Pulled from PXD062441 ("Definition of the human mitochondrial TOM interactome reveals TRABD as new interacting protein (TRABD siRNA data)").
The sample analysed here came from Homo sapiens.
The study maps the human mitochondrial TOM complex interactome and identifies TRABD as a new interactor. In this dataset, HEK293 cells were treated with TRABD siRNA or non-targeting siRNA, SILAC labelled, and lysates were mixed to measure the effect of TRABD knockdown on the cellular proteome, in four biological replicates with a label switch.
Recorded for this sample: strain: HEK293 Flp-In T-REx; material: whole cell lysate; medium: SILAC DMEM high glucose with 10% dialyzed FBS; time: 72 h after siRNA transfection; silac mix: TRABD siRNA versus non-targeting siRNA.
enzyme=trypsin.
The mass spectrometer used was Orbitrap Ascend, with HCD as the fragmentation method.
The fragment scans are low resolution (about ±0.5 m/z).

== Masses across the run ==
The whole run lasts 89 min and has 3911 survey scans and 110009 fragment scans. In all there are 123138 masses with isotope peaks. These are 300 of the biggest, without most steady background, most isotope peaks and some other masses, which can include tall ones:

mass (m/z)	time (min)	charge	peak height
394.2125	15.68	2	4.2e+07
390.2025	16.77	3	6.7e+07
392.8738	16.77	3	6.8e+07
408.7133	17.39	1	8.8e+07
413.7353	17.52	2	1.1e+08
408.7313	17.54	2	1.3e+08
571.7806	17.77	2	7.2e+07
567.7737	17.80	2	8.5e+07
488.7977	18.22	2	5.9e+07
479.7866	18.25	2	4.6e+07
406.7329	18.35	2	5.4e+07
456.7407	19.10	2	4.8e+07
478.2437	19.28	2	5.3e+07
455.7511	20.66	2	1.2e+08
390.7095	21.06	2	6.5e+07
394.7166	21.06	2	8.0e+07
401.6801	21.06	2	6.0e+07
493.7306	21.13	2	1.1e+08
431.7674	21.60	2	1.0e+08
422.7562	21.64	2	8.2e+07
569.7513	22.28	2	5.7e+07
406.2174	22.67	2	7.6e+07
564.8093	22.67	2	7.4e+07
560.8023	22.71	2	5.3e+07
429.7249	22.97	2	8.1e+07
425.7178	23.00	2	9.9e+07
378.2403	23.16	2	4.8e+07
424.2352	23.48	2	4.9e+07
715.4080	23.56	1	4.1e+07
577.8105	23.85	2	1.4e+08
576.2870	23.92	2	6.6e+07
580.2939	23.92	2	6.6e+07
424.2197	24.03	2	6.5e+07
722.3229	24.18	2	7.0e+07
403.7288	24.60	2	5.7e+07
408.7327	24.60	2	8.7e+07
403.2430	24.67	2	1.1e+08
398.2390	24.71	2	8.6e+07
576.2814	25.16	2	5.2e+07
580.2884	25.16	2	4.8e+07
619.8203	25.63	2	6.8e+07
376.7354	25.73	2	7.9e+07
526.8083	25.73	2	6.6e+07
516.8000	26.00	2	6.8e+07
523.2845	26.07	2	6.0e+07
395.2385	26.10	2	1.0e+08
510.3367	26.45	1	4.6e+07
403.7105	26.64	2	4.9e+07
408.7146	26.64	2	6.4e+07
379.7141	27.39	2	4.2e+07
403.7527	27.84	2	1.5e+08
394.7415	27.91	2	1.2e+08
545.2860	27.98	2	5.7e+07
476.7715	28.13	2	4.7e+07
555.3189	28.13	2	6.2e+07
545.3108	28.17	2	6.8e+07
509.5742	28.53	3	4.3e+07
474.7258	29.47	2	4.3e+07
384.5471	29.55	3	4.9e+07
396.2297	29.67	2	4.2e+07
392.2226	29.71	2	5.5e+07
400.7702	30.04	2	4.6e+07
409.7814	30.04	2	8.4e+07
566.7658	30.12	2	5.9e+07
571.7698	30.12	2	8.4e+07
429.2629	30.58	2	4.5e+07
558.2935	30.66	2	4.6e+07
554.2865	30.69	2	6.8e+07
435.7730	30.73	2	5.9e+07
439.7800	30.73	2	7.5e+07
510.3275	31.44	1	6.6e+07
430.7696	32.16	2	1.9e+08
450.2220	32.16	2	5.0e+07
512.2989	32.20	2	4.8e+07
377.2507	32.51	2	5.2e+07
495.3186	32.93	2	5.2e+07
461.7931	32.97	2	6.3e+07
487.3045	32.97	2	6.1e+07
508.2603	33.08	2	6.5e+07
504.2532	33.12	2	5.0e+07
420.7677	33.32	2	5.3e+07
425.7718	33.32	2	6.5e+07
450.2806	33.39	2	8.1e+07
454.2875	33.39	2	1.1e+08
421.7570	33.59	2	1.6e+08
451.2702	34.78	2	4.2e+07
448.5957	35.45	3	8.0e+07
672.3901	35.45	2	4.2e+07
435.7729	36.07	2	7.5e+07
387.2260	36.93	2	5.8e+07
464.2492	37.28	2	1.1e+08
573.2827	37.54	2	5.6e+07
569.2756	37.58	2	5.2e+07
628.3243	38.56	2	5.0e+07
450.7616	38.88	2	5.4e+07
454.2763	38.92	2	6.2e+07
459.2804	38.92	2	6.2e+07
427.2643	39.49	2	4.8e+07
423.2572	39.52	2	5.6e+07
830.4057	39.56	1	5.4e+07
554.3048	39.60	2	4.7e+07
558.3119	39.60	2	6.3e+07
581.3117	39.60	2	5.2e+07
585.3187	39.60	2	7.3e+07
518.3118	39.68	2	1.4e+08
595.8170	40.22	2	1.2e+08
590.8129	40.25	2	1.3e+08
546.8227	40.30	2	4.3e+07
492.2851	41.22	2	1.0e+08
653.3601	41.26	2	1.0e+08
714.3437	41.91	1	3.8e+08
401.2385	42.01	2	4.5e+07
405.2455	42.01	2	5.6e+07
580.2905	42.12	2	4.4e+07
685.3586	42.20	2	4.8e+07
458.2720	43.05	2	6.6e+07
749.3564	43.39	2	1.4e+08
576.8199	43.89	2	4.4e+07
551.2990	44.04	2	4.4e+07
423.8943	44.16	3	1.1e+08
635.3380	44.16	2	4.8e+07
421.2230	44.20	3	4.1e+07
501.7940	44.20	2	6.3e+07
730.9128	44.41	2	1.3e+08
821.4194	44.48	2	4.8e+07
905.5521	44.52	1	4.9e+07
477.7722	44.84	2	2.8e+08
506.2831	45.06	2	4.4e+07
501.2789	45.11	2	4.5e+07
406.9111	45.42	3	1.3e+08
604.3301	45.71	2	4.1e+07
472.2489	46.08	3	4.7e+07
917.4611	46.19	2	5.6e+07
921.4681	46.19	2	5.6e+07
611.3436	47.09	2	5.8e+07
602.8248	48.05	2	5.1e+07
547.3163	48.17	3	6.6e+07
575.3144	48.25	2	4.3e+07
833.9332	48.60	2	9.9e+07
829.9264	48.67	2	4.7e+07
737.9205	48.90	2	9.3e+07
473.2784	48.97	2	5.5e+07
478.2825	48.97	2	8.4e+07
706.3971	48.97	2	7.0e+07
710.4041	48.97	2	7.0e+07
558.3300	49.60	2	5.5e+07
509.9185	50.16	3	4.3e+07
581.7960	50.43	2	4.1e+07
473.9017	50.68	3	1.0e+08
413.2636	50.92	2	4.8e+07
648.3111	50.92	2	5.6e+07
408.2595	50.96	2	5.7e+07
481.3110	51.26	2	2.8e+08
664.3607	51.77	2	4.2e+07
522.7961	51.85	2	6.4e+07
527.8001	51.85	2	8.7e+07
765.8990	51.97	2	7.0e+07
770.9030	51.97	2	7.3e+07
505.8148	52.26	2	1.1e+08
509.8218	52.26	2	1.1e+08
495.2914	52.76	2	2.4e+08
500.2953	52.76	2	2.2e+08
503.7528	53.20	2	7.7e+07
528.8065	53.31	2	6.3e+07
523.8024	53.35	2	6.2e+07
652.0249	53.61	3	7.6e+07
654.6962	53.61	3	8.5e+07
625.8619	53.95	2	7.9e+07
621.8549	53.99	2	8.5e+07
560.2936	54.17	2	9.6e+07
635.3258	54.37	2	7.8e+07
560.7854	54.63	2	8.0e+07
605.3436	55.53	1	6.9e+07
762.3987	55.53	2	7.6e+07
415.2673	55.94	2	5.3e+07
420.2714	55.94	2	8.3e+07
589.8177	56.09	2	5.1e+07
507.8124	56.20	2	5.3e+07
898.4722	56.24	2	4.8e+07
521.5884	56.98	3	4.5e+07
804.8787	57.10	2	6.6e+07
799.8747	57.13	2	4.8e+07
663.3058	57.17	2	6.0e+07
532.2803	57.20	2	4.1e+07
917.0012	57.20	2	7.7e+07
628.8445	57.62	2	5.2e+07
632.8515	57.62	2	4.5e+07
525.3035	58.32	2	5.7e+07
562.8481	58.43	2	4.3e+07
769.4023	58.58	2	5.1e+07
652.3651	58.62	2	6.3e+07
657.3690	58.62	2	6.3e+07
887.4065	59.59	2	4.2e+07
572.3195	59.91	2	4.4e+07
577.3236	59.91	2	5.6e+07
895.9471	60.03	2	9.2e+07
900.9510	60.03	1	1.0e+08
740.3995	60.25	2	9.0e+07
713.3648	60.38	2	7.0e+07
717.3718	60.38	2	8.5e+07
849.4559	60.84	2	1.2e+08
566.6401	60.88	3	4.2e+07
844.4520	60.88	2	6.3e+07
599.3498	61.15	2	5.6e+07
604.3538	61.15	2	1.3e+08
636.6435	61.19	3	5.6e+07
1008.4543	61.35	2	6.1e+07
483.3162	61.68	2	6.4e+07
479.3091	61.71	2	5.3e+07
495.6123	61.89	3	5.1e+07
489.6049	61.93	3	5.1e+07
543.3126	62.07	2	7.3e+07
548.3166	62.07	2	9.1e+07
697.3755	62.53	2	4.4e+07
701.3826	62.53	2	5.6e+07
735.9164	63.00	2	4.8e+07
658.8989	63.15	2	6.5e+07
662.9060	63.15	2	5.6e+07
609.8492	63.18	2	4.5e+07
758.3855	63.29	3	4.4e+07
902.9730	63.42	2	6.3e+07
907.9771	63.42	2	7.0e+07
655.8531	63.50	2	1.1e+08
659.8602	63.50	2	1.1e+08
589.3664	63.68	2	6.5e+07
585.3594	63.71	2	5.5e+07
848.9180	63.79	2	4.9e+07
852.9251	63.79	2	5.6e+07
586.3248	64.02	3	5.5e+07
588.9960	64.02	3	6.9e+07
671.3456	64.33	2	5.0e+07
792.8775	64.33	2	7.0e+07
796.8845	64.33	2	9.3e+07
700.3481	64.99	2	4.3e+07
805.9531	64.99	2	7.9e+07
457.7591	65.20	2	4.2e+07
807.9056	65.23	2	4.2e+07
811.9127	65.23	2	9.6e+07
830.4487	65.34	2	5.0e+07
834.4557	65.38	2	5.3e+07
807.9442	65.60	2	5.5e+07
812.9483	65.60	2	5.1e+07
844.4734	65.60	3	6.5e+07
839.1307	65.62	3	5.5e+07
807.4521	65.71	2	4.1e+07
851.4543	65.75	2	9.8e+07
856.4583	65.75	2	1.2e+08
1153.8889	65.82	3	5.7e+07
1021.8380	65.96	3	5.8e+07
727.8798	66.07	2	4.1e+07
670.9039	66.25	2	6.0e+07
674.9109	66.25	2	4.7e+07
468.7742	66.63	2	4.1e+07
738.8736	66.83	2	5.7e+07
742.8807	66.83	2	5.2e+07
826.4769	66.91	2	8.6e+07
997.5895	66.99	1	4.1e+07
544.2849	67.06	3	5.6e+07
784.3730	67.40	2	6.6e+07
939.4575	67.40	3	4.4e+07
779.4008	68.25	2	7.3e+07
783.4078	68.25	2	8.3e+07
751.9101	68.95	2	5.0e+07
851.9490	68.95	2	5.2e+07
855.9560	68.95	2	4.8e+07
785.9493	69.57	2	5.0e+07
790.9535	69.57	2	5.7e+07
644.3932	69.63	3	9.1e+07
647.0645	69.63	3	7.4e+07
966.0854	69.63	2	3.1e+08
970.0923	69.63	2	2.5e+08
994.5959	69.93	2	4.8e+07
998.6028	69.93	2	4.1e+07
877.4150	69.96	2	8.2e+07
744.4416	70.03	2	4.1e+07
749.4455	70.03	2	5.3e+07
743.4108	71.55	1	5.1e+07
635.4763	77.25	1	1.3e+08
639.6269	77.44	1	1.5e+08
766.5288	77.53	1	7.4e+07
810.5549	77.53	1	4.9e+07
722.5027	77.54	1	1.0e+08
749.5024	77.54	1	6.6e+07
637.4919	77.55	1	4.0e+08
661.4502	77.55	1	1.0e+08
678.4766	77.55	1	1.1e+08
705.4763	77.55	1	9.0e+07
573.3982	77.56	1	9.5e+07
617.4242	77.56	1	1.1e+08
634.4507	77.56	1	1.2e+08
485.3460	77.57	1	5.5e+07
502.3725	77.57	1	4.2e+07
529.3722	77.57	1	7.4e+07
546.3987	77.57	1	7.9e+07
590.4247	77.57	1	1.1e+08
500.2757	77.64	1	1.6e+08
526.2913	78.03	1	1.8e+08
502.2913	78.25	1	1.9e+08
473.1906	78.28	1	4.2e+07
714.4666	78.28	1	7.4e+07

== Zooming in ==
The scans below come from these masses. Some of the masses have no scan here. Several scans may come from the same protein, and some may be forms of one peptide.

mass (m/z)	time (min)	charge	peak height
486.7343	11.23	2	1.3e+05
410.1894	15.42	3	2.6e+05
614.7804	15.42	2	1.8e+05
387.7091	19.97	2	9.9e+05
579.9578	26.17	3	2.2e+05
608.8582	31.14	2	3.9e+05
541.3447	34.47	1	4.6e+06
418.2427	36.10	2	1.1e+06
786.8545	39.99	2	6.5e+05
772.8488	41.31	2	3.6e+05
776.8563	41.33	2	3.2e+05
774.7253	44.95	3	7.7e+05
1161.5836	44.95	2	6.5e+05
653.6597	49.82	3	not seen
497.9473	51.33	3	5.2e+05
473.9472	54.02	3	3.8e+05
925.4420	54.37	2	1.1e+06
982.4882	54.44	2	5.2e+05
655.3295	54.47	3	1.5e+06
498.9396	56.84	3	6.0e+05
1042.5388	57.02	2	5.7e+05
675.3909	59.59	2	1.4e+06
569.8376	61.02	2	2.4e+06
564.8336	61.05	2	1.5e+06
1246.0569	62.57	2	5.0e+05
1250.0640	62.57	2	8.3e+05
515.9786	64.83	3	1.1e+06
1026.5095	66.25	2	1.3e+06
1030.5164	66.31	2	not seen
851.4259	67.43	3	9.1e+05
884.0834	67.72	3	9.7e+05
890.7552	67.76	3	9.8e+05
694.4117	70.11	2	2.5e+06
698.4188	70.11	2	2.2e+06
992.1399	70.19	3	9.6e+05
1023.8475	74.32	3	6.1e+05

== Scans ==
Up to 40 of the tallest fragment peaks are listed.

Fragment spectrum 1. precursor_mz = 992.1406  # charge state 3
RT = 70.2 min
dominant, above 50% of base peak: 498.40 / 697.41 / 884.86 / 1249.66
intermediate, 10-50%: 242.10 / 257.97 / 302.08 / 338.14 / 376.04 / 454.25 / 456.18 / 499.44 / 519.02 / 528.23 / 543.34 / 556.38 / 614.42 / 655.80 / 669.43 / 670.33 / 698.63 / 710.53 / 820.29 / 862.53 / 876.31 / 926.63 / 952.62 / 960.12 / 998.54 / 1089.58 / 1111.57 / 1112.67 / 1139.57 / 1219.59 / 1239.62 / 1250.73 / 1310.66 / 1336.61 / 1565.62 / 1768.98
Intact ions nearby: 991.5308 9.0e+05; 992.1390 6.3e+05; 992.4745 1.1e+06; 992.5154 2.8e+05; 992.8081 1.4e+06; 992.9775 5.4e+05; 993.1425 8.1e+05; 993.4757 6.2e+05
Call: HFADLLPGFLQAVNDSC[Carbamidomethyl]YQNDDSVLK[Label:13C(6)15N(2)]
P(correct): 0.90
Source protein: Importin-5 (IPO5, O00410)
Fragment matches: 454.25 is y4; 926.63 is y8; 1089.58 is y9; 1249.66 is y10; 1336.61 is y11; 1565.62 is y13; 1139.57 is y20^2+; 697.41 is b6; 998.54 is b9; 1111.57 is b10; 1239.62 is b11; 655.80 is b12^2+; 820.29 is b15^2+; 338.14 is b3-H2O; 556.38 is b10^2+ or a5; 1250.73 is y10 13C

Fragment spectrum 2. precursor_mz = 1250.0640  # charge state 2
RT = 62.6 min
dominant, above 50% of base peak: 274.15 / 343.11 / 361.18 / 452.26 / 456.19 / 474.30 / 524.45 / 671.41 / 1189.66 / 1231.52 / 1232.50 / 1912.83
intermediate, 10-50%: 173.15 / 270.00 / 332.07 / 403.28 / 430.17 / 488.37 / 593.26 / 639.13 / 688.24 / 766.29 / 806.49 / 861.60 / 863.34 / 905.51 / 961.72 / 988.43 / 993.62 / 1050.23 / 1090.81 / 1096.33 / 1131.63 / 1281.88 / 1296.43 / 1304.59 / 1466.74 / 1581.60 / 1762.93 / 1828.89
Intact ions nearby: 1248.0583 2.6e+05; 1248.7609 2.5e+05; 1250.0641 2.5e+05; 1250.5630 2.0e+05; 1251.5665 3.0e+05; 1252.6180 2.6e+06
Call: LC[Carbamidomethyl]SLLDSEDYNTC[Carbamidomethyl]EGAFGALQK[Label:13C(6)15N(2)]
P(correct): 0.90
Source protein: Transportin-1 (TNPO1, Q92973)
Fragment matches: 524.45 is y5; 671.41 is y6; 1189.66 is y11; 1466.74 is y13; 1581.60 is y14; 1912.83 is y17; 274.15 is b2; 361.18 is b3; 474.30 is b4; 1828.89 is b16; 343.11 is b3-H2O; 456.19 is b4-H2O

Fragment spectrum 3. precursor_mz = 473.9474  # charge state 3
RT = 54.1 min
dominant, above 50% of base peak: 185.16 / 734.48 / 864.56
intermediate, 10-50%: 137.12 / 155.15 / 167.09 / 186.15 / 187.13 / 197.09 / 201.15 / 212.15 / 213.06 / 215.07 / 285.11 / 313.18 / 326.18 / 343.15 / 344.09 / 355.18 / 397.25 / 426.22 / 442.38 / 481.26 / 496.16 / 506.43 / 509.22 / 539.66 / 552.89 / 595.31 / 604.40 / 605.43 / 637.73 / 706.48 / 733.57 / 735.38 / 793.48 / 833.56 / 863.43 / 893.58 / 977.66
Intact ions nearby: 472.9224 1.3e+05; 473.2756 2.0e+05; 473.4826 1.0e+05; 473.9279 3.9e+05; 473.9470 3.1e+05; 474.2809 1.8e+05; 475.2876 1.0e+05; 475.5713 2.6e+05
Call: VLETLASSLHTLK[Label:13C(6)15N(2)]
P(correct): 0.99
Source protein: Leucine-rich repeat-containing protein 41 (LRRC41, Q15345)
Fragment matches: 155.15 is y1; 506.43 is y4; 706.48 is y6; 793.48 is y7; 397.25 is y7^2+; 864.56 is y8; 977.66 is y9; 604.40 is y11^2+; 213.06 is b2; 137.12 is y1-H2O; 185.16 is a2 or y3^2+

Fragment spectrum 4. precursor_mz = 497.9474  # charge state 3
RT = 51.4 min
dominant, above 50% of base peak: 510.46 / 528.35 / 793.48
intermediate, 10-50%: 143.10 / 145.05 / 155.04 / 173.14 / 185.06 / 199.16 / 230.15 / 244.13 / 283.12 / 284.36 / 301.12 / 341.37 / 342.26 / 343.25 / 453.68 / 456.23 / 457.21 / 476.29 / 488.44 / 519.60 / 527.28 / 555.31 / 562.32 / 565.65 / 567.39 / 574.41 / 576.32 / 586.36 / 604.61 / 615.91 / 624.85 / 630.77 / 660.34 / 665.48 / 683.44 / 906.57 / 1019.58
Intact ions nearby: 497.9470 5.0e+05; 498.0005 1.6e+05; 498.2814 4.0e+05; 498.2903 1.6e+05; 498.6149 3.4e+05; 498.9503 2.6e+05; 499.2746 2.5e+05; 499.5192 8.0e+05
Call: ATATQLLQHPFVR[Label:13C(6)15N(4)]
P(correct): 0.99
Source protein: Serine/threonine-protein kinase 4 (STK4, Q13043)
Fragment matches: 185.06 is y1; 528.35 is y4; 665.48 is y5; 793.48 is y6; 906.57 is y7; 453.68 is y7^2+; 1019.58 is y8; 510.46 is y8^2+; 574.41 is y9^2+; 624.85 is y10^2+; 660.34 is y11^2+; 173.14 is b2; 244.13 is b3; 586.36 is b6; 615.91 is y10-H2O^2+; 155.04 is b2-H2O; 456.23 is b5-NH3; 341.37 is b7-H2O^2+; 145.05 is a2

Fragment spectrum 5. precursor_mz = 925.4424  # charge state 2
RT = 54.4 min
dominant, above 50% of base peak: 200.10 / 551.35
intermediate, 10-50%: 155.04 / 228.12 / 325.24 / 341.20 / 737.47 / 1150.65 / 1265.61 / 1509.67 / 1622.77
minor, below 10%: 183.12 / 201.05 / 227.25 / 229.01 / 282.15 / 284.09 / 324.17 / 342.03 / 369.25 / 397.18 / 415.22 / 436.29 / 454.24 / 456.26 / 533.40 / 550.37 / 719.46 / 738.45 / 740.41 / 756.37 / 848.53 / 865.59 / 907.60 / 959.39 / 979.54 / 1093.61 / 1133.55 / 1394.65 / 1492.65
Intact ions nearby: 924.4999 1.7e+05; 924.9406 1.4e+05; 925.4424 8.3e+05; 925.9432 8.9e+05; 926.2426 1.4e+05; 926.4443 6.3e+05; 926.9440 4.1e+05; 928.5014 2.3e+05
Call: NLIDEDGNNQWPEGLK[Label:13C(6)15N(2)]
P(correct): 0.99
Source protein: Importin-5 (IPO5, O00410)
Fragment matches: 155.04 is y1; 325.24 is y3; 454.24 is y4; 551.35 is y5; 737.47 is y6; 865.59 is y7; 979.54 is y8; 1093.61 is y9; 1150.65 is y10; 1265.61 is y11; 1394.65 is y12; 1509.67 is y13; 1622.77 is y14; 228.12 is b2; 341.20 is b3; 456.26 is b4; 436.29 is y4-H2O; 533.40 is y5-H2O; 719.46 is y6-H2O; 848.53 is y7-NH3; 1133.55 is y10-NH3; 1492.65 is y13-NH3; 324.17 is b3-NH3; 740.41 is b7-NH3; 200.10 is a2; 738.45 is y6 13C

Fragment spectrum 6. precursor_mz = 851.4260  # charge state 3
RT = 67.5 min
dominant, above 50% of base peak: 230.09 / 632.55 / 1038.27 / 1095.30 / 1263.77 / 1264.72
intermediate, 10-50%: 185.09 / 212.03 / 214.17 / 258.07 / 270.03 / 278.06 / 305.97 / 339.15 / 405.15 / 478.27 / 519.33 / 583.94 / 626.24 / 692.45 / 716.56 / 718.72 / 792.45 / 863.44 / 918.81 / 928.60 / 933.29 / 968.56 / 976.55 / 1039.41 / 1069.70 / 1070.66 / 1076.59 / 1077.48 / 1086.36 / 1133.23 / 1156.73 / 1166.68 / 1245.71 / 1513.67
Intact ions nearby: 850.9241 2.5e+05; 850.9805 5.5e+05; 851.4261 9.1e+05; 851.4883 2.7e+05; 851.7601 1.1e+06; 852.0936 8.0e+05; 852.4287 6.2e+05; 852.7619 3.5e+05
Call: STVLSLDWHPNNVLLAAGSC[Carbamidomethyl]DFK[Label:13C(6)15N(2)]
P(correct): 0.90
Source protein: Actin-related protein 2/3 complex subunit 1A (ARPC1A, Q92747) (or a close relative)
Fragment matches: 792.45 is y7; 863.44 is y8; 976.55 is y9; 1513.67 is y14; 918.81 is y16^2+; 1076.59 is y19^2+; 1133.23 is y20^2+; 716.56 is b7; 626.24 is b11^2+

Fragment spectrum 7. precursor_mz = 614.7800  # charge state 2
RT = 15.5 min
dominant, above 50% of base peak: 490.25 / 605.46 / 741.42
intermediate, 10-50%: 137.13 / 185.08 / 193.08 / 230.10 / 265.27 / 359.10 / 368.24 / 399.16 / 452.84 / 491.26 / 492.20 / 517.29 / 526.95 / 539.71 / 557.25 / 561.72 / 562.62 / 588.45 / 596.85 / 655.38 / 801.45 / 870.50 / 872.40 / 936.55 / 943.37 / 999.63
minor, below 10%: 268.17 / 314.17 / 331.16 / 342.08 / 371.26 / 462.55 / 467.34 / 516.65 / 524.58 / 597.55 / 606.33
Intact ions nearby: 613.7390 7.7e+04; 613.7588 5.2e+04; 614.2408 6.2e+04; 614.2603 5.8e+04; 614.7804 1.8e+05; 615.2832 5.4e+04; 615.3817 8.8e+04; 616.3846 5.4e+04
Call: DNEEK[Label:13C(6)15N(2)]DSAFR[Label:13C(6)15N(4)]
P(correct): 0.99
Source protein: Transportin-1 (TNPO1, Q92973) (or a close relative)
Fragment matches: 185.08 is y1; 490.25 is y4; 741.42 is y6; 371.26 is y6^2+; 870.50 is y7; 999.63 is y8; 557.25 is y9^2+; 230.10 is b2; 359.10 is b3; 314.17 is y2-H2O; 342.08 is b3-NH3; 331.16 is a3

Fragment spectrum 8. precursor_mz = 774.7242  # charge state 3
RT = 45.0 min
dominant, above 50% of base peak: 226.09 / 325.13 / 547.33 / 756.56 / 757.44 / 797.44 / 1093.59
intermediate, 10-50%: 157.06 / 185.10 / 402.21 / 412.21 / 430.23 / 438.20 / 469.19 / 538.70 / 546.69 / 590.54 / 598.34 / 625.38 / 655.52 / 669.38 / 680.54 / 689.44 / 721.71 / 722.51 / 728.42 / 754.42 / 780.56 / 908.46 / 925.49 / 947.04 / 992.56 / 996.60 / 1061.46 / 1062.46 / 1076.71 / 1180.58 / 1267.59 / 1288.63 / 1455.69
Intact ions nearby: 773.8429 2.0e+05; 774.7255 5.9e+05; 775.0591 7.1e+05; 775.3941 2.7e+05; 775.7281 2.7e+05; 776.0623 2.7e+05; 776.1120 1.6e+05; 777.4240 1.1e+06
Call: LGSTAPQVLSTSSPAQQAENEAK[Label:13C(6)15N(2)]
P(correct): 0.99
Source protein: NSFL1 cofactor p47 (NSFL1C, Q9UNZ2)
Fragment matches: 226.09 is y2; 469.19 is y4; 598.34 is y5; 669.38 is y6; 797.44 is y7; 925.49 is y8; 996.60 is y9; 1093.59 is y10; 547.33 is y10^2+; 1180.58 is y11; 1267.59 is y12; 1455.69 is y14; 728.42 is y14^2+; 947.04 is y18^2+; 1076.71 is y21^2+; 430.23 is b5; 754.42 is b8; 908.46 is y8-NH3; 625.38 is y12-H2O^2+; 412.21 is b5-H2O; 402.21 is a5

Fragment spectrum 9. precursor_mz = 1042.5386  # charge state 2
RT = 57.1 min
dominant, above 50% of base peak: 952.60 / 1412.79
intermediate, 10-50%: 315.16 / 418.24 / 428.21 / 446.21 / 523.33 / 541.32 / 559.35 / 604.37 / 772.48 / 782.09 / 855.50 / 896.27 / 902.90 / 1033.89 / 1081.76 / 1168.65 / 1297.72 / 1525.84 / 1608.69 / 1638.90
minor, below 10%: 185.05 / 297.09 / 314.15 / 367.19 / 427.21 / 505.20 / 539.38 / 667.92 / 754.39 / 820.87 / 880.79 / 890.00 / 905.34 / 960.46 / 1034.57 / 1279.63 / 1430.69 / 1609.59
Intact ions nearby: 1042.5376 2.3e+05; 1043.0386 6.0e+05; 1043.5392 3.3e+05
Call: ASSSILIDESEPTTNIQIR[Label:13C(6)15N(4)]
P(correct): 0.99
Source protein: NSFL1 cofactor p47 (NSFL1C, Q9UNZ2)
Fragment matches: 185.05 is y1; 539.38 is y4; 754.39 is y6; 855.50 is y7; 952.60 is y8; 1081.76 is y9; 1168.65 is y10; 1297.72 is y11; 1412.79 is y12; 1525.84 is y13; 1638.90 is y14; 446.21 is b5; 559.35 is b6; 1279.63 is y11-H2O; 315.16 is b4-H2O; 428.21 is b5-H2O; 541.32 is b6-H2O; 418.24 is a5; 1033.89 is parent-H2O^2+

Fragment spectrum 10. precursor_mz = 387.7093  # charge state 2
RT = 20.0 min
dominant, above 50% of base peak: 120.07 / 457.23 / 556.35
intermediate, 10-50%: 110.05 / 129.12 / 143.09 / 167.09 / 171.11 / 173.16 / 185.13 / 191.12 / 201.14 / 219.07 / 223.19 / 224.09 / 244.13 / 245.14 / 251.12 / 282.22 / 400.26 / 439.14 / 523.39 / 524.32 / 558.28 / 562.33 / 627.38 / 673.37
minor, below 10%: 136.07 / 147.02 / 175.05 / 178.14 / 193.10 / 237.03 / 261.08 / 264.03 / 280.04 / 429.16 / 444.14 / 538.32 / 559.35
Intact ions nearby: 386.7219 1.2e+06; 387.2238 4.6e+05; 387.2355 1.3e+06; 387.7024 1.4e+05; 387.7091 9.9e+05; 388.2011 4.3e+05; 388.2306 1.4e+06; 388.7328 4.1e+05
Call: FAVGSGAR[Label:13C(6)15N(4)]
P(correct): 0.99
Source protein: Actin-related protein 2/3 complex subunit 1A (ARPC1A, Q92747)
Fragment matches: 185.13 is y1; 400.26 is y4; 457.23 is y5; 556.35 is y6; 627.38 is y7; 219.07 is b2; 167.09 is y1-H2O; 538.32 is y6-H2O; 201.14 is b2-H2O; 191.12 is a2; 562.33 is a7

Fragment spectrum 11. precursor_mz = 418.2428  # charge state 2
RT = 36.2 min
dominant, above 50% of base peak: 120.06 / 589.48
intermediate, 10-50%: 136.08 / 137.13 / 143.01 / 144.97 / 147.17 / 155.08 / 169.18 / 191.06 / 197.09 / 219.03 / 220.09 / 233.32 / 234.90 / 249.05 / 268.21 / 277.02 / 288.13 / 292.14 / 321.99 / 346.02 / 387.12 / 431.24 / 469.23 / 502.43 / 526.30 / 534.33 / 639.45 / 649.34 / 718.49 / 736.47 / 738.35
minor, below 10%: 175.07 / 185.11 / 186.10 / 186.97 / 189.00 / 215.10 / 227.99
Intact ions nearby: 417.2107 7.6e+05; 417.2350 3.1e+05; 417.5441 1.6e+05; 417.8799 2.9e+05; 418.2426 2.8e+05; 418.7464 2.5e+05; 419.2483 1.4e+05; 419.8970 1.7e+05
Call: VFSAYIK[Label:13C(6)15N(2)]
P(correct): 0.99
Source protein: Actin-related protein 2/3 complex subunit 1A (ARPC1A, Q92747)
Fragment matches: 155.08 is y1; 268.21 is y2; 431.24 is y3; 502.43 is y4; 589.48 is y5; 736.47 is y6; 387.12 is b4-H2O; 219.03 is a2; 120.06 is Imm-F; 136.08 is Imm-Y

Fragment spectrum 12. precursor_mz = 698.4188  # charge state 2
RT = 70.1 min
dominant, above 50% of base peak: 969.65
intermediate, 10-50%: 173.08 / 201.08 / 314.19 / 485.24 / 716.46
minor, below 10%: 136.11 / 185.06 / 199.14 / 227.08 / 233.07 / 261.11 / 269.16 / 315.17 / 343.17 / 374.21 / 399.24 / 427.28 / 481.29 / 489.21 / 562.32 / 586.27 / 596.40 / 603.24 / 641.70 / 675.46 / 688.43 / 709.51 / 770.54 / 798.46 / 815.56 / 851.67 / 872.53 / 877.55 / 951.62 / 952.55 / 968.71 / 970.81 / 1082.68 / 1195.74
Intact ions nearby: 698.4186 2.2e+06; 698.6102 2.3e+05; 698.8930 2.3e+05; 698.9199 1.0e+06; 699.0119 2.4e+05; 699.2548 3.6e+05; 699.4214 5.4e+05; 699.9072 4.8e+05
Call: SLLIPYLDNLVK[Label:13C(6)15N(2)]
P(correct): 0.99
Source protein: Importin-5 (IPO5, O00410)
Fragment matches: 481.29 is y4; 596.40 is y5; 709.51 is y6; 872.53 is y7; 969.65 is y8; 485.24 is y8^2+; 1082.68 is y9; 1195.74 is y10; 201.08 is b2; 314.19 is b3; 427.28 is b4; 951.62 is y8-H2O; 952.55 is y8-NH3; 173.08 is a2; 399.24 is a4; 136.11 is Imm-Y; 970.81 is y8 13C

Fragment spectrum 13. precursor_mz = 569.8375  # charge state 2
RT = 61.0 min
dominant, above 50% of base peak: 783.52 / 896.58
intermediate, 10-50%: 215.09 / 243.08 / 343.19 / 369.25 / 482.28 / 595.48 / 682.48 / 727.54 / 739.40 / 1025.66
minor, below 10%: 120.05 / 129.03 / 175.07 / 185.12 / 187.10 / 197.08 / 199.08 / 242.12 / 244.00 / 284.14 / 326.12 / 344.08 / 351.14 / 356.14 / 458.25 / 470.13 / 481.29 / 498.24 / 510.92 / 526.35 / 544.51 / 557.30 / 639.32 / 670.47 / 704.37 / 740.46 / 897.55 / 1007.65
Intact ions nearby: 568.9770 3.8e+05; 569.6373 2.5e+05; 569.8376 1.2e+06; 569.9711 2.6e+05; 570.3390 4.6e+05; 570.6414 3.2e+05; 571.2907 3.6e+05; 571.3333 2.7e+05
Call: IEITSLLPSR[Label:13C(6)15N(4)]
P(correct): 0.99
Source protein: Nucleoporin Nup43 (NUP43, Q8NFH3)
Fragment matches: 185.12 is y1; 369.25 is y3; 482.28 is y4; 595.48 is y5; 682.48 is y6; 783.52 is y7; 896.58 is y8; 1025.66 is y9; 243.08 is b2; 356.14 is b3; 351.14 is y3-H2O; 1007.65 is y9-H2O; 526.35 is b5-H2O; 639.32 is b6-H2O; 215.09 is a2; 897.55 is y8 13C

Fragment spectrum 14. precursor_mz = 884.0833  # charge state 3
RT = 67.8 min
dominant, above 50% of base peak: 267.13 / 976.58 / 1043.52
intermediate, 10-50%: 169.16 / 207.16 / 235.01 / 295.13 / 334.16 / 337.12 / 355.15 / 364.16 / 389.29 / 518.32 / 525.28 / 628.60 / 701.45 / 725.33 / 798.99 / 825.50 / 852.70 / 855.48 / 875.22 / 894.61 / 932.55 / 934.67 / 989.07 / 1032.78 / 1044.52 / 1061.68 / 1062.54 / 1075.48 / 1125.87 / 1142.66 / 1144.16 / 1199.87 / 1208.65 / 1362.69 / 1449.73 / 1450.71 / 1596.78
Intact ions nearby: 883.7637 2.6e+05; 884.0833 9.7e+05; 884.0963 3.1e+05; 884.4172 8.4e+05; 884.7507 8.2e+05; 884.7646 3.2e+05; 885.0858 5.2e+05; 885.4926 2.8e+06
Call: YAEYFLRPMLQYVC[Carbamidomethyl]DNSPEVR
P(correct): 0.90
Source protein: Importin-5 (IPO5, O00410)
Fragment matches: 701.45 is y6; 976.58 is y8; 1075.48 is y9; 932.55 is y15^2+; 989.07 is y16^2+; 1062.54 is y17^2+; 1144.16 is y18^2+; 1208.65 is y19^2+; 235.01 is b2; 364.16 is b3; 1032.78 is b16^2+; 1199.87 is y19-H2O^2+; 207.16 is a2

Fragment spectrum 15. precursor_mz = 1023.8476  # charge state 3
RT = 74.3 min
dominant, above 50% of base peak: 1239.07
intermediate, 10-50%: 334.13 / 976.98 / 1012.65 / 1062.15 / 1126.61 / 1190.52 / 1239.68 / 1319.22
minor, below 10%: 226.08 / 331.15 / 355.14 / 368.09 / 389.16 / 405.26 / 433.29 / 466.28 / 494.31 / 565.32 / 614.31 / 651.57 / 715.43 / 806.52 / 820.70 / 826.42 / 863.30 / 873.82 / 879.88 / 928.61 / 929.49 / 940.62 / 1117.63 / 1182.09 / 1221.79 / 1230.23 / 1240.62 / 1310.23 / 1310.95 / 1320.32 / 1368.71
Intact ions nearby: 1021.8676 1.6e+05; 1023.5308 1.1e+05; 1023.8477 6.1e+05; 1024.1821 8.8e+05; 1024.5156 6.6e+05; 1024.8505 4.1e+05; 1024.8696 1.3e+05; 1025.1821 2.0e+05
Call: LGYVC[Carbamidomethyl]PQEVAPMLQQFIR[Label:13C(6)15N(4)]PWC[Carbamidomethyl]TSLR[Label:13C(6)15N(4)]
P(correct): 0.99
Source protein: Transportin-1 (TNPO1, Q92973) (or a close relative)
Fragment matches: 806.52 is y12^2+; 863.30 is y13^2+; 928.61 is y14^2+; 976.98 is y15^2+; 1012.65 is y16^2+; 1126.61 is y18^2+; 1190.52 is y19^2+; 1239.07 is y20^2+; 826.42 is y20^3+; 1319.22 is y21^2+; 879.88 is y21^3+; 1368.71 is y22^2+; 334.13 is b3; 433.29 is b4; 1117.63 is b10; 1230.23 is y20-H2O^2+; 1310.23 is y21-H2O^2+; 405.26 is a4; 565.32 is a5; 1062.15 is y17^2+ or b18-H2O^2+

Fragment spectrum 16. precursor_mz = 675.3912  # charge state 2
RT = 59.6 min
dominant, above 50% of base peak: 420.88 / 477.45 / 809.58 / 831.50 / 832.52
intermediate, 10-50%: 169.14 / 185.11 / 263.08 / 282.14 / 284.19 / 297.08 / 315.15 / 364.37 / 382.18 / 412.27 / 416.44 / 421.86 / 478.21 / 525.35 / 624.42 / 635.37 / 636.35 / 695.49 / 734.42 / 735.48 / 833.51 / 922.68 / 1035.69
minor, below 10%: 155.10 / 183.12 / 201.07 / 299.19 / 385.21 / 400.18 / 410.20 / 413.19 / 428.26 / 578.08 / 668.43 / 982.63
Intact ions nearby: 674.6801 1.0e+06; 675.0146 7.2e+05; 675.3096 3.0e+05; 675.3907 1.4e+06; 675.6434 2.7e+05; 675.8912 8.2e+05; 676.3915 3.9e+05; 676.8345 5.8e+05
Call: EANLLNAVIVQR[Label:13C(6)15N(4)]
P(correct): 0.99
Source protein: NSFL1 cofactor p47 (NSFL1C, Q9UNZ2)
Fragment matches: 185.11 is y1; 412.27 is y3; 525.35 is y4; 624.42 is y5; 695.49 is y6; 809.58 is y7; 922.68 is y8; 1035.69 is y9; 201.07 is b2; 315.15 is b3; 428.26 is b4; 183.12 is b2-H2O; 297.08 is b3-H2O; 410.20 is b4-H2O; 400.18 is a4; 413.19 is y3 13C

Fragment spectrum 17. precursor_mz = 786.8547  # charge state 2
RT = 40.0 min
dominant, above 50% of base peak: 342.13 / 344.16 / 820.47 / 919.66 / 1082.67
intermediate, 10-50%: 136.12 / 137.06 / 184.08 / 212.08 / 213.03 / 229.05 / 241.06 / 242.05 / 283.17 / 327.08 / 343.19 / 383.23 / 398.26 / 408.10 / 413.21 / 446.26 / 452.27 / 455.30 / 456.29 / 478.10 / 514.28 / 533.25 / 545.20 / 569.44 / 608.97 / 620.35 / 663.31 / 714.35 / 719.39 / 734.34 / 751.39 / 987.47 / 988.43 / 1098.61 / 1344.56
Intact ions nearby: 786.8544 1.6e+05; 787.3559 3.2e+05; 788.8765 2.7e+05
Call: NNDFYVTGESYAGK[Label:13C(6)15N(2)]
P(correct): 0.99
Source protein: Probable serine carboxypeptidase CPVL (CPVL, Q9H3G5)
Fragment matches: 212.08 is y2; 283.17 is y3; 446.26 is y4; 533.25 is y5; 719.39 is y7; 820.47 is y8; 919.66 is y9; 1082.67 is y10; 229.05 is b2; 344.16 is b3; 327.08 is b3-NH3; 1344.56 is y12 or b12-NH3; 136.12 is Imm-Y

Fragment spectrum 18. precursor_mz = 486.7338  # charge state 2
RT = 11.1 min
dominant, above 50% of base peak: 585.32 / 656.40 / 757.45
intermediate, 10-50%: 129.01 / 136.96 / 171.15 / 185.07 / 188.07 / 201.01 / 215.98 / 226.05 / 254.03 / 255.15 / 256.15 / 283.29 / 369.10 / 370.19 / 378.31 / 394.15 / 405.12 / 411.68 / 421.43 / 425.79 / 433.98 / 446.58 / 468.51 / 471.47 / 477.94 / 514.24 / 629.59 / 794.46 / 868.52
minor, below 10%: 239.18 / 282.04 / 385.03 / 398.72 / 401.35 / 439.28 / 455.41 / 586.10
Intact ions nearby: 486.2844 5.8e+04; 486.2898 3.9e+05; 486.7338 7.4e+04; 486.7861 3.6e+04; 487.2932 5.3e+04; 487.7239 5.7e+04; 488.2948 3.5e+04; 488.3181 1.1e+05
Call: NTTAAEEAR[Label:13C(6)15N(4)]
P(correct): 0.99
Source protein: Importin-5 (IPO5, O00410)
Fragment matches: 185.07 is y1; 256.15 is y2; 385.03 is y3; 514.24 is y4; 585.32 is y5; 656.40 is y6; 757.45 is y7; 215.98 is b2; 239.18 is y2-NH3; 188.07 is a2; 477.94 is parent-H2O^2+

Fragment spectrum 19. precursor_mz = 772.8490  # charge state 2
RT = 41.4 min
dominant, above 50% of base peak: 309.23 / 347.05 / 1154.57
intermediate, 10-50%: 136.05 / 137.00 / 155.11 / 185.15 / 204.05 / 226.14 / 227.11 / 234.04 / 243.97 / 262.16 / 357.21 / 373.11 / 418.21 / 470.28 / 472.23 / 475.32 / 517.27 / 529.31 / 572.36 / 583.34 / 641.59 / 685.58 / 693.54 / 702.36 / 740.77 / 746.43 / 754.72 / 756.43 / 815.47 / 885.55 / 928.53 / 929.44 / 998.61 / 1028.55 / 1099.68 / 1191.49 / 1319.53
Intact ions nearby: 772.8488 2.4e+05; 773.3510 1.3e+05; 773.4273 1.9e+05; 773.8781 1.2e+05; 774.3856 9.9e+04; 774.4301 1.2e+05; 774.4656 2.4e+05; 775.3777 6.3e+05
Call: C[Carbamidomethyl]TEPEDQLYYVK
P(correct): 0.99
Source protein: Probable serine carboxypeptidase CPVL (CPVL, Q9H3G5)
Fragment matches: 572.36 is y4; 685.58 is y5; 928.53 is y7; 529.31 is y8^2+; 1154.57 is y9; 262.16 is b2; 243.97 is b2-H2O; 373.11 is b3-H2O; 470.28 is b4-H2O; 234.04 is a2; 136.05 is Imm-Y

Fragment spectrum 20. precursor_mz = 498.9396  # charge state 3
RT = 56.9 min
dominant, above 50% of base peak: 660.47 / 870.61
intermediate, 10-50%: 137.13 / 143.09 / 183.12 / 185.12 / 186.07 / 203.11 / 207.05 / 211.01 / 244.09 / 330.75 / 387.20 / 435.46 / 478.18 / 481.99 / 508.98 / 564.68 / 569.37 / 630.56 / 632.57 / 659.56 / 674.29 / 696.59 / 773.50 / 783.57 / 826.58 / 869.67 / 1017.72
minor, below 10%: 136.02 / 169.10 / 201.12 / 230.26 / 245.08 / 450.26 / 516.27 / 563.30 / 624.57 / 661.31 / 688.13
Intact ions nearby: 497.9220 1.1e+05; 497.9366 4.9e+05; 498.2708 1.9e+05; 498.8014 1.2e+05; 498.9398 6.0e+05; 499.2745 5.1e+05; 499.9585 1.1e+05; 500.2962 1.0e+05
Call: FSDQFPLPLK[Label:13C(6)15N(2)]ER[Label:13C(6)15N(4)]
P(correct): 0.99
Source protein: Transportin-1 (TNPO1, Q92973)
Fragment matches: 185.12 is y1; 563.30 is y4; 660.47 is y5; 330.75 is y5^2+; 773.50 is y6; 387.20 is y6^2+; 870.61 is y7; 1017.72 is y8; 674.29 is y11^2+; 478.18 is b4; 450.26 is y3 or a4; 661.31 is y5 13C

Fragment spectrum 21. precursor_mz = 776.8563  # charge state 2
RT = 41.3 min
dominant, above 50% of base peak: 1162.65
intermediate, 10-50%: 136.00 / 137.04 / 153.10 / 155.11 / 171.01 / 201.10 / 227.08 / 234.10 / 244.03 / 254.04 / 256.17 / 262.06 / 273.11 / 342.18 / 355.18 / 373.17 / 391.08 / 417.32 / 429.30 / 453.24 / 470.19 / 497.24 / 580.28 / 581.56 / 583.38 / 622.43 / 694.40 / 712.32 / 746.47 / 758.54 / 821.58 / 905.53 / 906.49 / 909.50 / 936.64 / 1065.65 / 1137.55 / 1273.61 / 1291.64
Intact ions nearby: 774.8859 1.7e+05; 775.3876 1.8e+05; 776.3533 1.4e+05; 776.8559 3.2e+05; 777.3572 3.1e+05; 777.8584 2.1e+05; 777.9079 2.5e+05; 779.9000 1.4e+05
Relative to scan 19, this peptide measures about 8.01 Da heavier. The peaks in common include scan 19's b2. Shifted by that mass: scan 19's y4 to 580.28, y9 to 1162.65.
Call: C[Carbamidomethyl]TEPEDQLYYVK[Label:13C(6)15N(2)]
P(correct): 0.99
Source protein: Probable serine carboxypeptidase CPVL (CPVL, Q9H3G5)
Fragment matches: 155.11 is y1; 417.32 is y3; 580.28 is y4; 821.58 is y6; 1065.65 is y8; 1162.65 is y9; 1291.64 is y10; 262.06 is b2; 391.08 is b3; 137.04 is y1-H2O; 1273.61 is y10-H2O; 244.03 is b2-H2O; 373.17 is b3-H2O; 470.19 is b4-H2O; 234.10 is a2; 136.00 is Imm-Y

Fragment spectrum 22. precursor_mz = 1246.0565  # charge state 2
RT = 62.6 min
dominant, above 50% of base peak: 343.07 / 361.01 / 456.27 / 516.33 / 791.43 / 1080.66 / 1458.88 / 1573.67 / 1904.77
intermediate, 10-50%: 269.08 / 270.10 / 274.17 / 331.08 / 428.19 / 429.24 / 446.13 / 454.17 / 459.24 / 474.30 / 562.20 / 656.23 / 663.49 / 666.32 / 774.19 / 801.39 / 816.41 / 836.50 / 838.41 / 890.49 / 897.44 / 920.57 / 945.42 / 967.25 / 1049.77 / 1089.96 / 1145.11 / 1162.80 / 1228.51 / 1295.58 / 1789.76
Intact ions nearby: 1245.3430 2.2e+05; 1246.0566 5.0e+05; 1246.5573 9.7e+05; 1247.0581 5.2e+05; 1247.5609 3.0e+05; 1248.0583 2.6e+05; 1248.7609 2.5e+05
Relative to scan 2, the neutral mass is about 8.02 Da lighter. Shared peaks include scan 2's b2, b3 and b4. Shifted by that mass: scan 2's y5 to 516.33, y6 to 663.49, y14 to 1573.67, y17 to 1904.77.
Call: LC[Carbamidomethyl]SLLDSEDYNTC[Carbamidomethyl]EGAFGALQK
P(correct): 0.99
Source protein: Transportin-1 (TNPO1, Q92973)
Fragment matches: 459.24 is y4; 516.33 is y5; 663.49 is y6; 791.43 is y8; 920.57 is y9; 1080.66 is y10; 1295.58 is y12; 1573.67 is y14; 1789.76 is y16; 1904.77 is y17; 274.17 is b2; 361.01 is b3; 474.30 is b4; 343.07 is b3-H2O; 456.27 is b4-H2O

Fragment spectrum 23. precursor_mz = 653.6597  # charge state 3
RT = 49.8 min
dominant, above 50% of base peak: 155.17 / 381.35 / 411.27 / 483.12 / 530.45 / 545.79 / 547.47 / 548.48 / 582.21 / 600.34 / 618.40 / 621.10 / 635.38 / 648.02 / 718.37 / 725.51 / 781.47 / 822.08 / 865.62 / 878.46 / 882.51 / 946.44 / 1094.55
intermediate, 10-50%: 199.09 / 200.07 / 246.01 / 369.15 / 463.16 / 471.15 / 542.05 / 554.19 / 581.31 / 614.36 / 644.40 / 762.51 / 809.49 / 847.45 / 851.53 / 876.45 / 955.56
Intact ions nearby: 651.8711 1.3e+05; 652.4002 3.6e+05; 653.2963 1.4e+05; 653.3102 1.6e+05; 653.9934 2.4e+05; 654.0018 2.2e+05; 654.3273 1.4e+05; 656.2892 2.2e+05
Call: DSLHEK[Label:13C(6)15N(2)]FPDAGEDELLK[Label:13C(6)15N(2)]
P(correct): 0.99
Source protein: Ras GTPase-activating-like protein IQGAP1 (IQGAP1, P46940)
Fragment matches: 155.17 is y1; 381.35 is y3; 882.51 is y8; 1094.55 is y10; 582.21 is b5; 718.37 is b6; 725.51 is b13^2+; 847.45 is b7-H2O; 648.02 is parent-H2O^3+

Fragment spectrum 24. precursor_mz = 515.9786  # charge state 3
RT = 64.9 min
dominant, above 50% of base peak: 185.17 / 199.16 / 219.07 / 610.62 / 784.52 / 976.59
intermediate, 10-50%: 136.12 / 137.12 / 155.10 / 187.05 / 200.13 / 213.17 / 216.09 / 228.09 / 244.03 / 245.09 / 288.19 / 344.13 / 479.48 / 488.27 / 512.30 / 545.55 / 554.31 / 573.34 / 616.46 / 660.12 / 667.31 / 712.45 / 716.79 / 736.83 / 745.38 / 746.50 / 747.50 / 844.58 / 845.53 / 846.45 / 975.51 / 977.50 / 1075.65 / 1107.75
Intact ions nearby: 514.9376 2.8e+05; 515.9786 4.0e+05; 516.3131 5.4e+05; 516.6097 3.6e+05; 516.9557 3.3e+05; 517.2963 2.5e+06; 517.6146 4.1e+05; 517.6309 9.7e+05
Call: LVLIGSNHSLPFLK[Label:13C(6)15N(2)]
P(correct): 0.99
Source protein: Protein transport protein Sec16A (SEC16A, O15027)
Fragment matches: 155.10 is y1; 512.30 is y4; 712.45 is y6; 1107.75 is y10; 554.31 is y10^2+; 610.62 is y11^2+; 667.31 is y12^2+; 716.79 is y13^2+; 213.17 is b2; 137.12 is y1-H2O; 545.55 is y10-H2O^2+; 185.17 is a2

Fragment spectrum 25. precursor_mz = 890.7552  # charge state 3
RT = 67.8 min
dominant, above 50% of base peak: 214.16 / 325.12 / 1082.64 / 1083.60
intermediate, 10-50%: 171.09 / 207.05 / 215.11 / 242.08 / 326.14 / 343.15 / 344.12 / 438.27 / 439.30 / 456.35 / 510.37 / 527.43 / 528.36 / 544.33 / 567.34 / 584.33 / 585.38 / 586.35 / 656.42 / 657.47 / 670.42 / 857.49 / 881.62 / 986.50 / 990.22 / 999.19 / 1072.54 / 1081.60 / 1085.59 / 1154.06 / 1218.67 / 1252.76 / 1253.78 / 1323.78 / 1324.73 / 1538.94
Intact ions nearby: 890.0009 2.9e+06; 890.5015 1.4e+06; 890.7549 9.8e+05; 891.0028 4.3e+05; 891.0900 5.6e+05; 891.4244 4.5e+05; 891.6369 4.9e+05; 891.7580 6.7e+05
Against scan 14, this peptide measures about 20.02 Da heavier. Shifted by that mass, divided by the ion's charge: scan 14's y16^2+ to 999.19, y18^2+ to 1154.06, y19^2+ to 1218.67.
Call: YAEYFLR[Label:13C(6)15N(4)]PMLQYVC[Carbamidomethyl]DNSPEVR[Label:13C(6)15N(4)]
P(correct): 0.90
Source protein: Importin-5 (IPO5, O00410)
Fragment matches: 510.37 is y4; 986.50 is y8; 1085.59 is y9; 999.19 is y16^2+; 1154.06 is y18^2+; 1218.67 is y19^2+; 1253.78 is y20^2+; 527.43 is b4; 990.22 is y16-H2O^2+; 656.42 is b5-H2O; 207.05 is a2 or y3^2+

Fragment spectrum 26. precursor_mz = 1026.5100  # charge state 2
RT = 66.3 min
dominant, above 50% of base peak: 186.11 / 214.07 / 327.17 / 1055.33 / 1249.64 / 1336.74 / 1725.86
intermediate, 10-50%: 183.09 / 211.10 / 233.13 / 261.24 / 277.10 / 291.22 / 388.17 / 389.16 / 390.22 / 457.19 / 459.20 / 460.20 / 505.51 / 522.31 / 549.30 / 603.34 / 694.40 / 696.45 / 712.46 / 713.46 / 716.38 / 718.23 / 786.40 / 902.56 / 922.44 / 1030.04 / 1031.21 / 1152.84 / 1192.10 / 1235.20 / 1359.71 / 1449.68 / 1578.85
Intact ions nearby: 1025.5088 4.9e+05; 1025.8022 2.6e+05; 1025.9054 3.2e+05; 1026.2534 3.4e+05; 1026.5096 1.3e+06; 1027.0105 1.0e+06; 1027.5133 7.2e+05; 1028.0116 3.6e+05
Call: NVIFEISPTEEVGDFEVK
P(correct): 0.99
Source protein: Ras GTPase-activating-like protein IQGAP1 (IQGAP1, P46940)
Fragment matches: 522.31 is y4; 694.40 is y6; 922.44 is y8; 1152.84 is y10; 1249.64 is y11; 1336.74 is y12; 1449.68 is y13; 1578.85 is y14; 1725.86 is y15; 214.07 is b2; 327.17 is b3; 603.34 is b5; 716.38 is b6; 457.19 is b4-NH3; 786.40 is b7-NH3; 186.11 is a2

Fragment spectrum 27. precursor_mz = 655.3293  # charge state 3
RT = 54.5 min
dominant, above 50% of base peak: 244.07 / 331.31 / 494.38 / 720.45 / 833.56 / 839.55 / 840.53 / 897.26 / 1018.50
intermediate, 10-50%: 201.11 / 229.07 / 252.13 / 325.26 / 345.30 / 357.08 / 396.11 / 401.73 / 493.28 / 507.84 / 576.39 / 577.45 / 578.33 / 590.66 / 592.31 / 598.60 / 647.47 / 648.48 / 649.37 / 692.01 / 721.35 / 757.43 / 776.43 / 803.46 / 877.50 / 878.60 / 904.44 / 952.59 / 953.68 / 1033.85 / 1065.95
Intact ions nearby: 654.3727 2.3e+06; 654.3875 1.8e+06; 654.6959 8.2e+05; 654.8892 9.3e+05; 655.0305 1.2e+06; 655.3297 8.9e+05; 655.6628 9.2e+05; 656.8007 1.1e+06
Call: VQAHAAAALINFTEDC[Carbamidomethyl]PK[Label:13C(6)15N(2)]
P(correct): 0.99
Source protein: Importin-5 (IPO5, O00410)
Fragment matches: 252.13 is y2; 757.43 is y6; 904.44 is y7; 1018.50 is y8; 578.33 is b6; 649.37 is b7; 325.26 is b7^2+; 720.45 is b8; 833.56 is y15^2+ or b9; 721.35 is b8 13C

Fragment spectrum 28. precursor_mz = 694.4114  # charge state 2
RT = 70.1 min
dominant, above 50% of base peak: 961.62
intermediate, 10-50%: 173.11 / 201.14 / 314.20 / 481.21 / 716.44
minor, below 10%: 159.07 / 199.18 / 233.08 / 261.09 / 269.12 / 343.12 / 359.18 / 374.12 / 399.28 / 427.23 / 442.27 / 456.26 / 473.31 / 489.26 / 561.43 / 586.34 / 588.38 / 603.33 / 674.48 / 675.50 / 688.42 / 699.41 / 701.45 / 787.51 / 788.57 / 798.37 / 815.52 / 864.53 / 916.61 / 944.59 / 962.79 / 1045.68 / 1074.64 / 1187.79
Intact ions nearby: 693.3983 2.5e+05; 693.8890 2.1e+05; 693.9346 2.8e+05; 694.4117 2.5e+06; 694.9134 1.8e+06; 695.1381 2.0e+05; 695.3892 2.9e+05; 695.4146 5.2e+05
Against scan 12, the neutral mass is about 8.01 Da lighter. Shared peaks include scan 12's b2, b3 and b4. Shifted by that mass: scan 12's y4 to 473.31, y5 to 588.38, y6 to 701.45, y7 to 864.53, y8 to 961.62.
Call: SLLIPYLDNLVK
P(correct): 0.99
Source protein: Importin-5 (IPO5, O00410)
Fragment matches: 359.18 is y3; 473.31 is y4; 588.38 is y5; 701.45 is y6; 864.53 is y7; 961.62 is y8; 481.21 is y8^2+; 1074.64 is y9; 1187.79 is y10; 201.14 is b2; 314.20 is b3; 427.23 is b4; 456.26 is y4-NH3; 944.59 is y8-NH3; 173.11 is a2; 399.28 is a4; 962.79 is y8 13C

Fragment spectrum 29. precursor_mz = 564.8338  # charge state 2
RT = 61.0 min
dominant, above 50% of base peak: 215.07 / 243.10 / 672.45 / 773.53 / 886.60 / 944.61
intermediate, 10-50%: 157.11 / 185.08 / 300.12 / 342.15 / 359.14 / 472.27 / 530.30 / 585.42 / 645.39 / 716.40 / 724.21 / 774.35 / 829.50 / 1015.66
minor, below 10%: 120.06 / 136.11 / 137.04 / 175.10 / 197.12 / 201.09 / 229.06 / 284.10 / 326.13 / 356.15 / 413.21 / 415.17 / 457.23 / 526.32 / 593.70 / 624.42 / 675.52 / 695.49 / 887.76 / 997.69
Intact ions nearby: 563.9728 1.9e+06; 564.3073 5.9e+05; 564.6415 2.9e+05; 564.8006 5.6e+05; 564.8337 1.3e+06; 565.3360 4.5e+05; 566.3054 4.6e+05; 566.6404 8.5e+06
Against scan 13, the neutral mass is about 10.01 Da lighter. Shared peaks include scan 13's b2 and b3. Shifted by that mass: that scan's y1 to 175.10, y3 to 359.14, y4 to 472.27, y5 to 585.42, y6 to 672.45.
Call: IEITSLLPSR
P(correct): 0.99
Source protein: Nucleoporin Nup43 (NUP43, Q8NFH3)
Fragment matches: 175.10 is y1; 359.14 is y3; 472.27 is y4; 585.42 is y5; 672.45 is y6; 773.53 is y7; 886.60 is y8; 1015.66 is y9; 243.10 is b2; 356.15 is b3; 457.23 is b4; 157.11 is y1-H2O; 342.15 is y3-NH3; 997.69 is y9-H2O; 526.32 is b5-H2O; 215.07 is a2; 774.35 is y7 13C; 887.76 is y8 13C

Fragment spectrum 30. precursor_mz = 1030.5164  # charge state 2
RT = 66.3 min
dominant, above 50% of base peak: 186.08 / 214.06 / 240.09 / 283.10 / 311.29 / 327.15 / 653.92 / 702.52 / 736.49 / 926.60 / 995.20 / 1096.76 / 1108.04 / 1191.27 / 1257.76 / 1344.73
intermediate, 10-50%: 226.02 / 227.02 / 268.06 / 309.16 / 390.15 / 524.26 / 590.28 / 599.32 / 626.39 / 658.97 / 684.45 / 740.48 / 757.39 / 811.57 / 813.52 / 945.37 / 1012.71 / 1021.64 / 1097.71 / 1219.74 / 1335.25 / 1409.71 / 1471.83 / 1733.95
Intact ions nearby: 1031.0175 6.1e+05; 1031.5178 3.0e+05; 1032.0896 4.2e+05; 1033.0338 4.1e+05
Against scan 26, the neutral mass is about 8.01 Da heavier. Shared peaks include that scan's b2 and b3. Shifted by that mass: scan 26's y6 to 702.52, y11 to 1257.76, y12 to 1344.73, y15 to 1733.95.
Call: NVIFEISPTEEVGDFEVK[Label:13C(6)15N(2)]
P(correct): 0.75
Competing matches: another sequence or form, probability 0.25
Source protein: Ras GTPase-activating-like protein IQGAP1 (IQGAP1, P46940), if the peptide is right
Fragment matches: 702.52 is y6; 1257.76 is y11; 1344.73 is y12; 1733.95 is y15; 214.06 is b2; 327.15 is b3; 186.08 is a2; 1021.64 is parent-H2O^2+

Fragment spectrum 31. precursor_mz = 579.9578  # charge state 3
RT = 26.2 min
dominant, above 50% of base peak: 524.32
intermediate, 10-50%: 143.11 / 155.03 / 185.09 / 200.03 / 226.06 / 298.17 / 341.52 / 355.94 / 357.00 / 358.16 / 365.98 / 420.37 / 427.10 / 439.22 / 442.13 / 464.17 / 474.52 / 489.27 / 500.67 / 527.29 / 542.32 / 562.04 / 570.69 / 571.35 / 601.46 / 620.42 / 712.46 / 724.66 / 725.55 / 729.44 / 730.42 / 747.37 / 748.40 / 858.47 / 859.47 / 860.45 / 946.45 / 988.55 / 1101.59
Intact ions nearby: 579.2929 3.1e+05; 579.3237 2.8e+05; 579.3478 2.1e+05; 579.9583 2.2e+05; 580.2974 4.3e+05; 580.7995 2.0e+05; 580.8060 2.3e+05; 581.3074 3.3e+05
Call: K[Label:13C(6)15N(2)]QAEETYENIPGQSK[Label:13C(6)15N(2)]
P(correct): 0.55
Competing matches: another sequence or form, probability 0.45
Source protein: Importin-5 (IPO5, O00410), if the peptide is right
Fragment matches: 155.03 is y1; 427.10 is y4; 524.32 is y5; 858.47 is b7; 1101.59 is b9; 620.42 is y6-NH3; 542.32 is b9-H2O^2+; 859.47 is b7 13C

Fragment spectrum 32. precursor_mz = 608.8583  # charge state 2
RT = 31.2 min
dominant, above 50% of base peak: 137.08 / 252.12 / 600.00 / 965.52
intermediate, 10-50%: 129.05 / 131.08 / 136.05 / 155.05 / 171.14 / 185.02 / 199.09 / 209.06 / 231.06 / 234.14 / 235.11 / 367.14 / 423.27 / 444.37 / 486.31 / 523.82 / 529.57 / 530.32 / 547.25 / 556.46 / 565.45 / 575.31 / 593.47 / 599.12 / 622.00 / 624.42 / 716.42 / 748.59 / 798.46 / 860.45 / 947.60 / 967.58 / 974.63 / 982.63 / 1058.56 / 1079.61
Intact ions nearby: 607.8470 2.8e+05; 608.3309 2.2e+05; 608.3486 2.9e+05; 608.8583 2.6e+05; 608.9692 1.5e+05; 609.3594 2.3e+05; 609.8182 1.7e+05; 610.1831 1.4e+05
Call: K[Label:13C(6)15N(2)]LTELGTVDPK[Label:13C(6)15N(2)]
P(correct): 0.99
Source protein: Ras GTPase-activating-like protein IQGAP1 (IQGAP1, P46940)
Fragment matches: 155.05 is y1; 252.12 is y2; 367.14 is y3; 624.42 is y6; 967.58 is y9; 593.47 is b5; 965.52 is b9; 137.08 is y1-H2O; 234.14 is y2-H2O; 575.31 is b5-H2O; 600.00 is parent-H2O^2+

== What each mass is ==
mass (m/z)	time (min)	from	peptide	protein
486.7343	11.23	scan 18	NTTAAEEAR[Label:13C(6)15N(4)]	IPO5
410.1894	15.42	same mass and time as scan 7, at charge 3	DNEEK[Label:13C(6)15N(2)]DSAFR[Label:13C(6)15N(4)]	TNPO1 (or a close relative)
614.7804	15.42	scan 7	DNEEK[Label:13C(6)15N(2)]DSAFR[Label:13C(6)15N(4)]	TNPO1 (or a close relative)
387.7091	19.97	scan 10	FAVGSGAR[Label:13C(6)15N(4)]	ARPC1A
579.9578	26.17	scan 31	K[Label:13C(6)15N(2)]QAEETYENIPGQSK[Label:13C(6)15N(2)] (uncertain)	IPO5, if the peptide is right
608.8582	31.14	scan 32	K[Label:13C(6)15N(2)]LTELGTVDPK[Label:13C(6)15N(2)]	IQGAP1
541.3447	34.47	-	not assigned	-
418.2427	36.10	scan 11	VFSAYIK[Label:13C(6)15N(2)]	ARPC1A
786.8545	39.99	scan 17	NNDFYVTGESYAGK[Label:13C(6)15N(2)]	CPVL
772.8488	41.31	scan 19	C[Carbamidomethyl]TEPEDQLYYVK	CPVL
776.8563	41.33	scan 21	C[Carbamidomethyl]TEPEDQLYYVK[Label:13C(6)15N(2)]	CPVL
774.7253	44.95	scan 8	LGSTAPQVLSTSSPAQQAENEAK[Label:13C(6)15N(2)]	NSFL1C
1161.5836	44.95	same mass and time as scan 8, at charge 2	LGSTAPQVLSTSSPAQQAENEAK[Label:13C(6)15N(2)]	NSFL1C
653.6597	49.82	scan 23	DSLHEK[Label:13C(6)15N(2)]FPDAGEDELLK[Label:13C(6)15N(2)]	IQGAP1
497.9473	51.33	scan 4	ATATQLLQHPFVR[Label:13C(6)15N(4)]	STK4
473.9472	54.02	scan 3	VLETLASSLHTLK[Label:13C(6)15N(2)]	LRRC41
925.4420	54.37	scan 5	NLIDEDGNNQWPEGLK[Label:13C(6)15N(2)]	IPO5
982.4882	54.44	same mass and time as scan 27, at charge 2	VQAHAAAALINFTEDC[Carbamidomethyl]PK[Label:13C(6)15N(2)]	IPO5
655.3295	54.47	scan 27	VQAHAAAALINFTEDC[Carbamidomethyl]PK[Label:13C(6)15N(2)]	IPO5
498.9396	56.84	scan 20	FSDQFPLPLK[Label:13C(6)15N(2)]ER[Label:13C(6)15N(4)]	TNPO1
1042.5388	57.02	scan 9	ASSSILIDESEPTTNIQIR[Label:13C(6)15N(4)]	NSFL1C
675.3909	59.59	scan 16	EANLLNAVIVQR[Label:13C(6)15N(4)]	NSFL1C
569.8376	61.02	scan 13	IEITSLLPSR[Label:13C(6)15N(4)]	NUP43
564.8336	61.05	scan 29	IEITSLLPSR	NUP43
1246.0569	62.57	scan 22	LC[Carbamidomethyl]SLLDSEDYNTC[Carbamidomethyl]EGAFGALQK	TNPO1
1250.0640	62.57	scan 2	LC[Carbamidomethyl]SLLDSEDYNTC[Carbamidomethyl]EGAFGALQK[Label:13C(6)15N(2)]	TNPO1
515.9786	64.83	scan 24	LVLIGSNHSLPFLK[Label:13C(6)15N(2)]	SEC16A
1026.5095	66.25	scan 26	NVIFEISPTEEVGDFEVK	IQGAP1
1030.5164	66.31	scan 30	NVIFEISPTEEVGDFEVK[Label:13C(6)15N(2)] (uncertain)	IQGAP1, if the peptide is right
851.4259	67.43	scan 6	STVLSLDWHPNNVLLAAGSC[Carbamidomethyl]DFK[Label:13C(6)15N(2)]	ARPC1A (or a close relative)
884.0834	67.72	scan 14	YAEYFLRPMLQYVC[Carbamidomethyl]DNSPEVR	IPO5
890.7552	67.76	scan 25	YAEYFLR[Label:13C(6)15N(4)]PMLQYVC[Carbamidomethyl]DNSPEVR[Label:13C(6)15N(4)]	IPO5
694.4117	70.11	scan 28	SLLIPYLDNLVK	IPO5
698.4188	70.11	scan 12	SLLIPYLDNLVK[Label:13C(6)15N(2)]	IPO5
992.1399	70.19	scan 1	HFADLLPGFLQAVNDSC[Carbamidomethyl]YQNDDSVLK[Label:13C(6)15N(2)]	IPO5
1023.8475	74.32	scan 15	LGYVC[Carbamidomethyl]PQEVAPMLQQFIR[Label:13C(6)15N(4)]PWC[Carbamidomethyl]TSLR[Label:13C(6)15N(4)]	TNPO1 (or a close relative)

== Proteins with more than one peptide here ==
- Scans 1, 5, 12, 14, 18, 25, 27 and 28: 6 peptides of Importin-5 (IPO5, O00410). These scans cover residues 51-59, 119-134, 213-238, 458-487 and 902-922 of its 1097 residues. Scan 31 may belong here too.
- Scans 2, 7, 15, 20 and 22: 4 peptides of Transportin-1 (TNPO1, Q92973). These scans cover residues 141-162, 786-810, 814-823 and 880-891 of its 898 residues. 2 of the peptides could also come from a close relative.
- Scans 6, 10 and 11: 3 peptides of Actin-related protein 2/3 complex subunit 1A (ARPC1A, Q92747). These scans cover residues 111-118, 143-165 and 168-174 of its 370 residues. 1 of the peptides could also come from a close relative.
- Scans 8, 9 and 16: 3 peptides of NSFL1 cofactor p47 (NSFL1C, Q9UNZ2). These scans cover residues 260-301 and 357-368 of its 370 residues.
- Scans 17, 19 and 21: 2 peptides of Probable serine carboxypeptidase CPVL (CPVL, Q9H3G5). These scans cover residues 195-208 and 320-331 of its 476 residues.
- Scans 23, 26 and 32: 3 peptides of Ras GTPase-activating-like protein IQGAP1 (IQGAP1, P46940). These scans cover residues 1169-1185, 1465-1475 and 1587-1604 of its 1657 residues. Scan 30 may belong here too.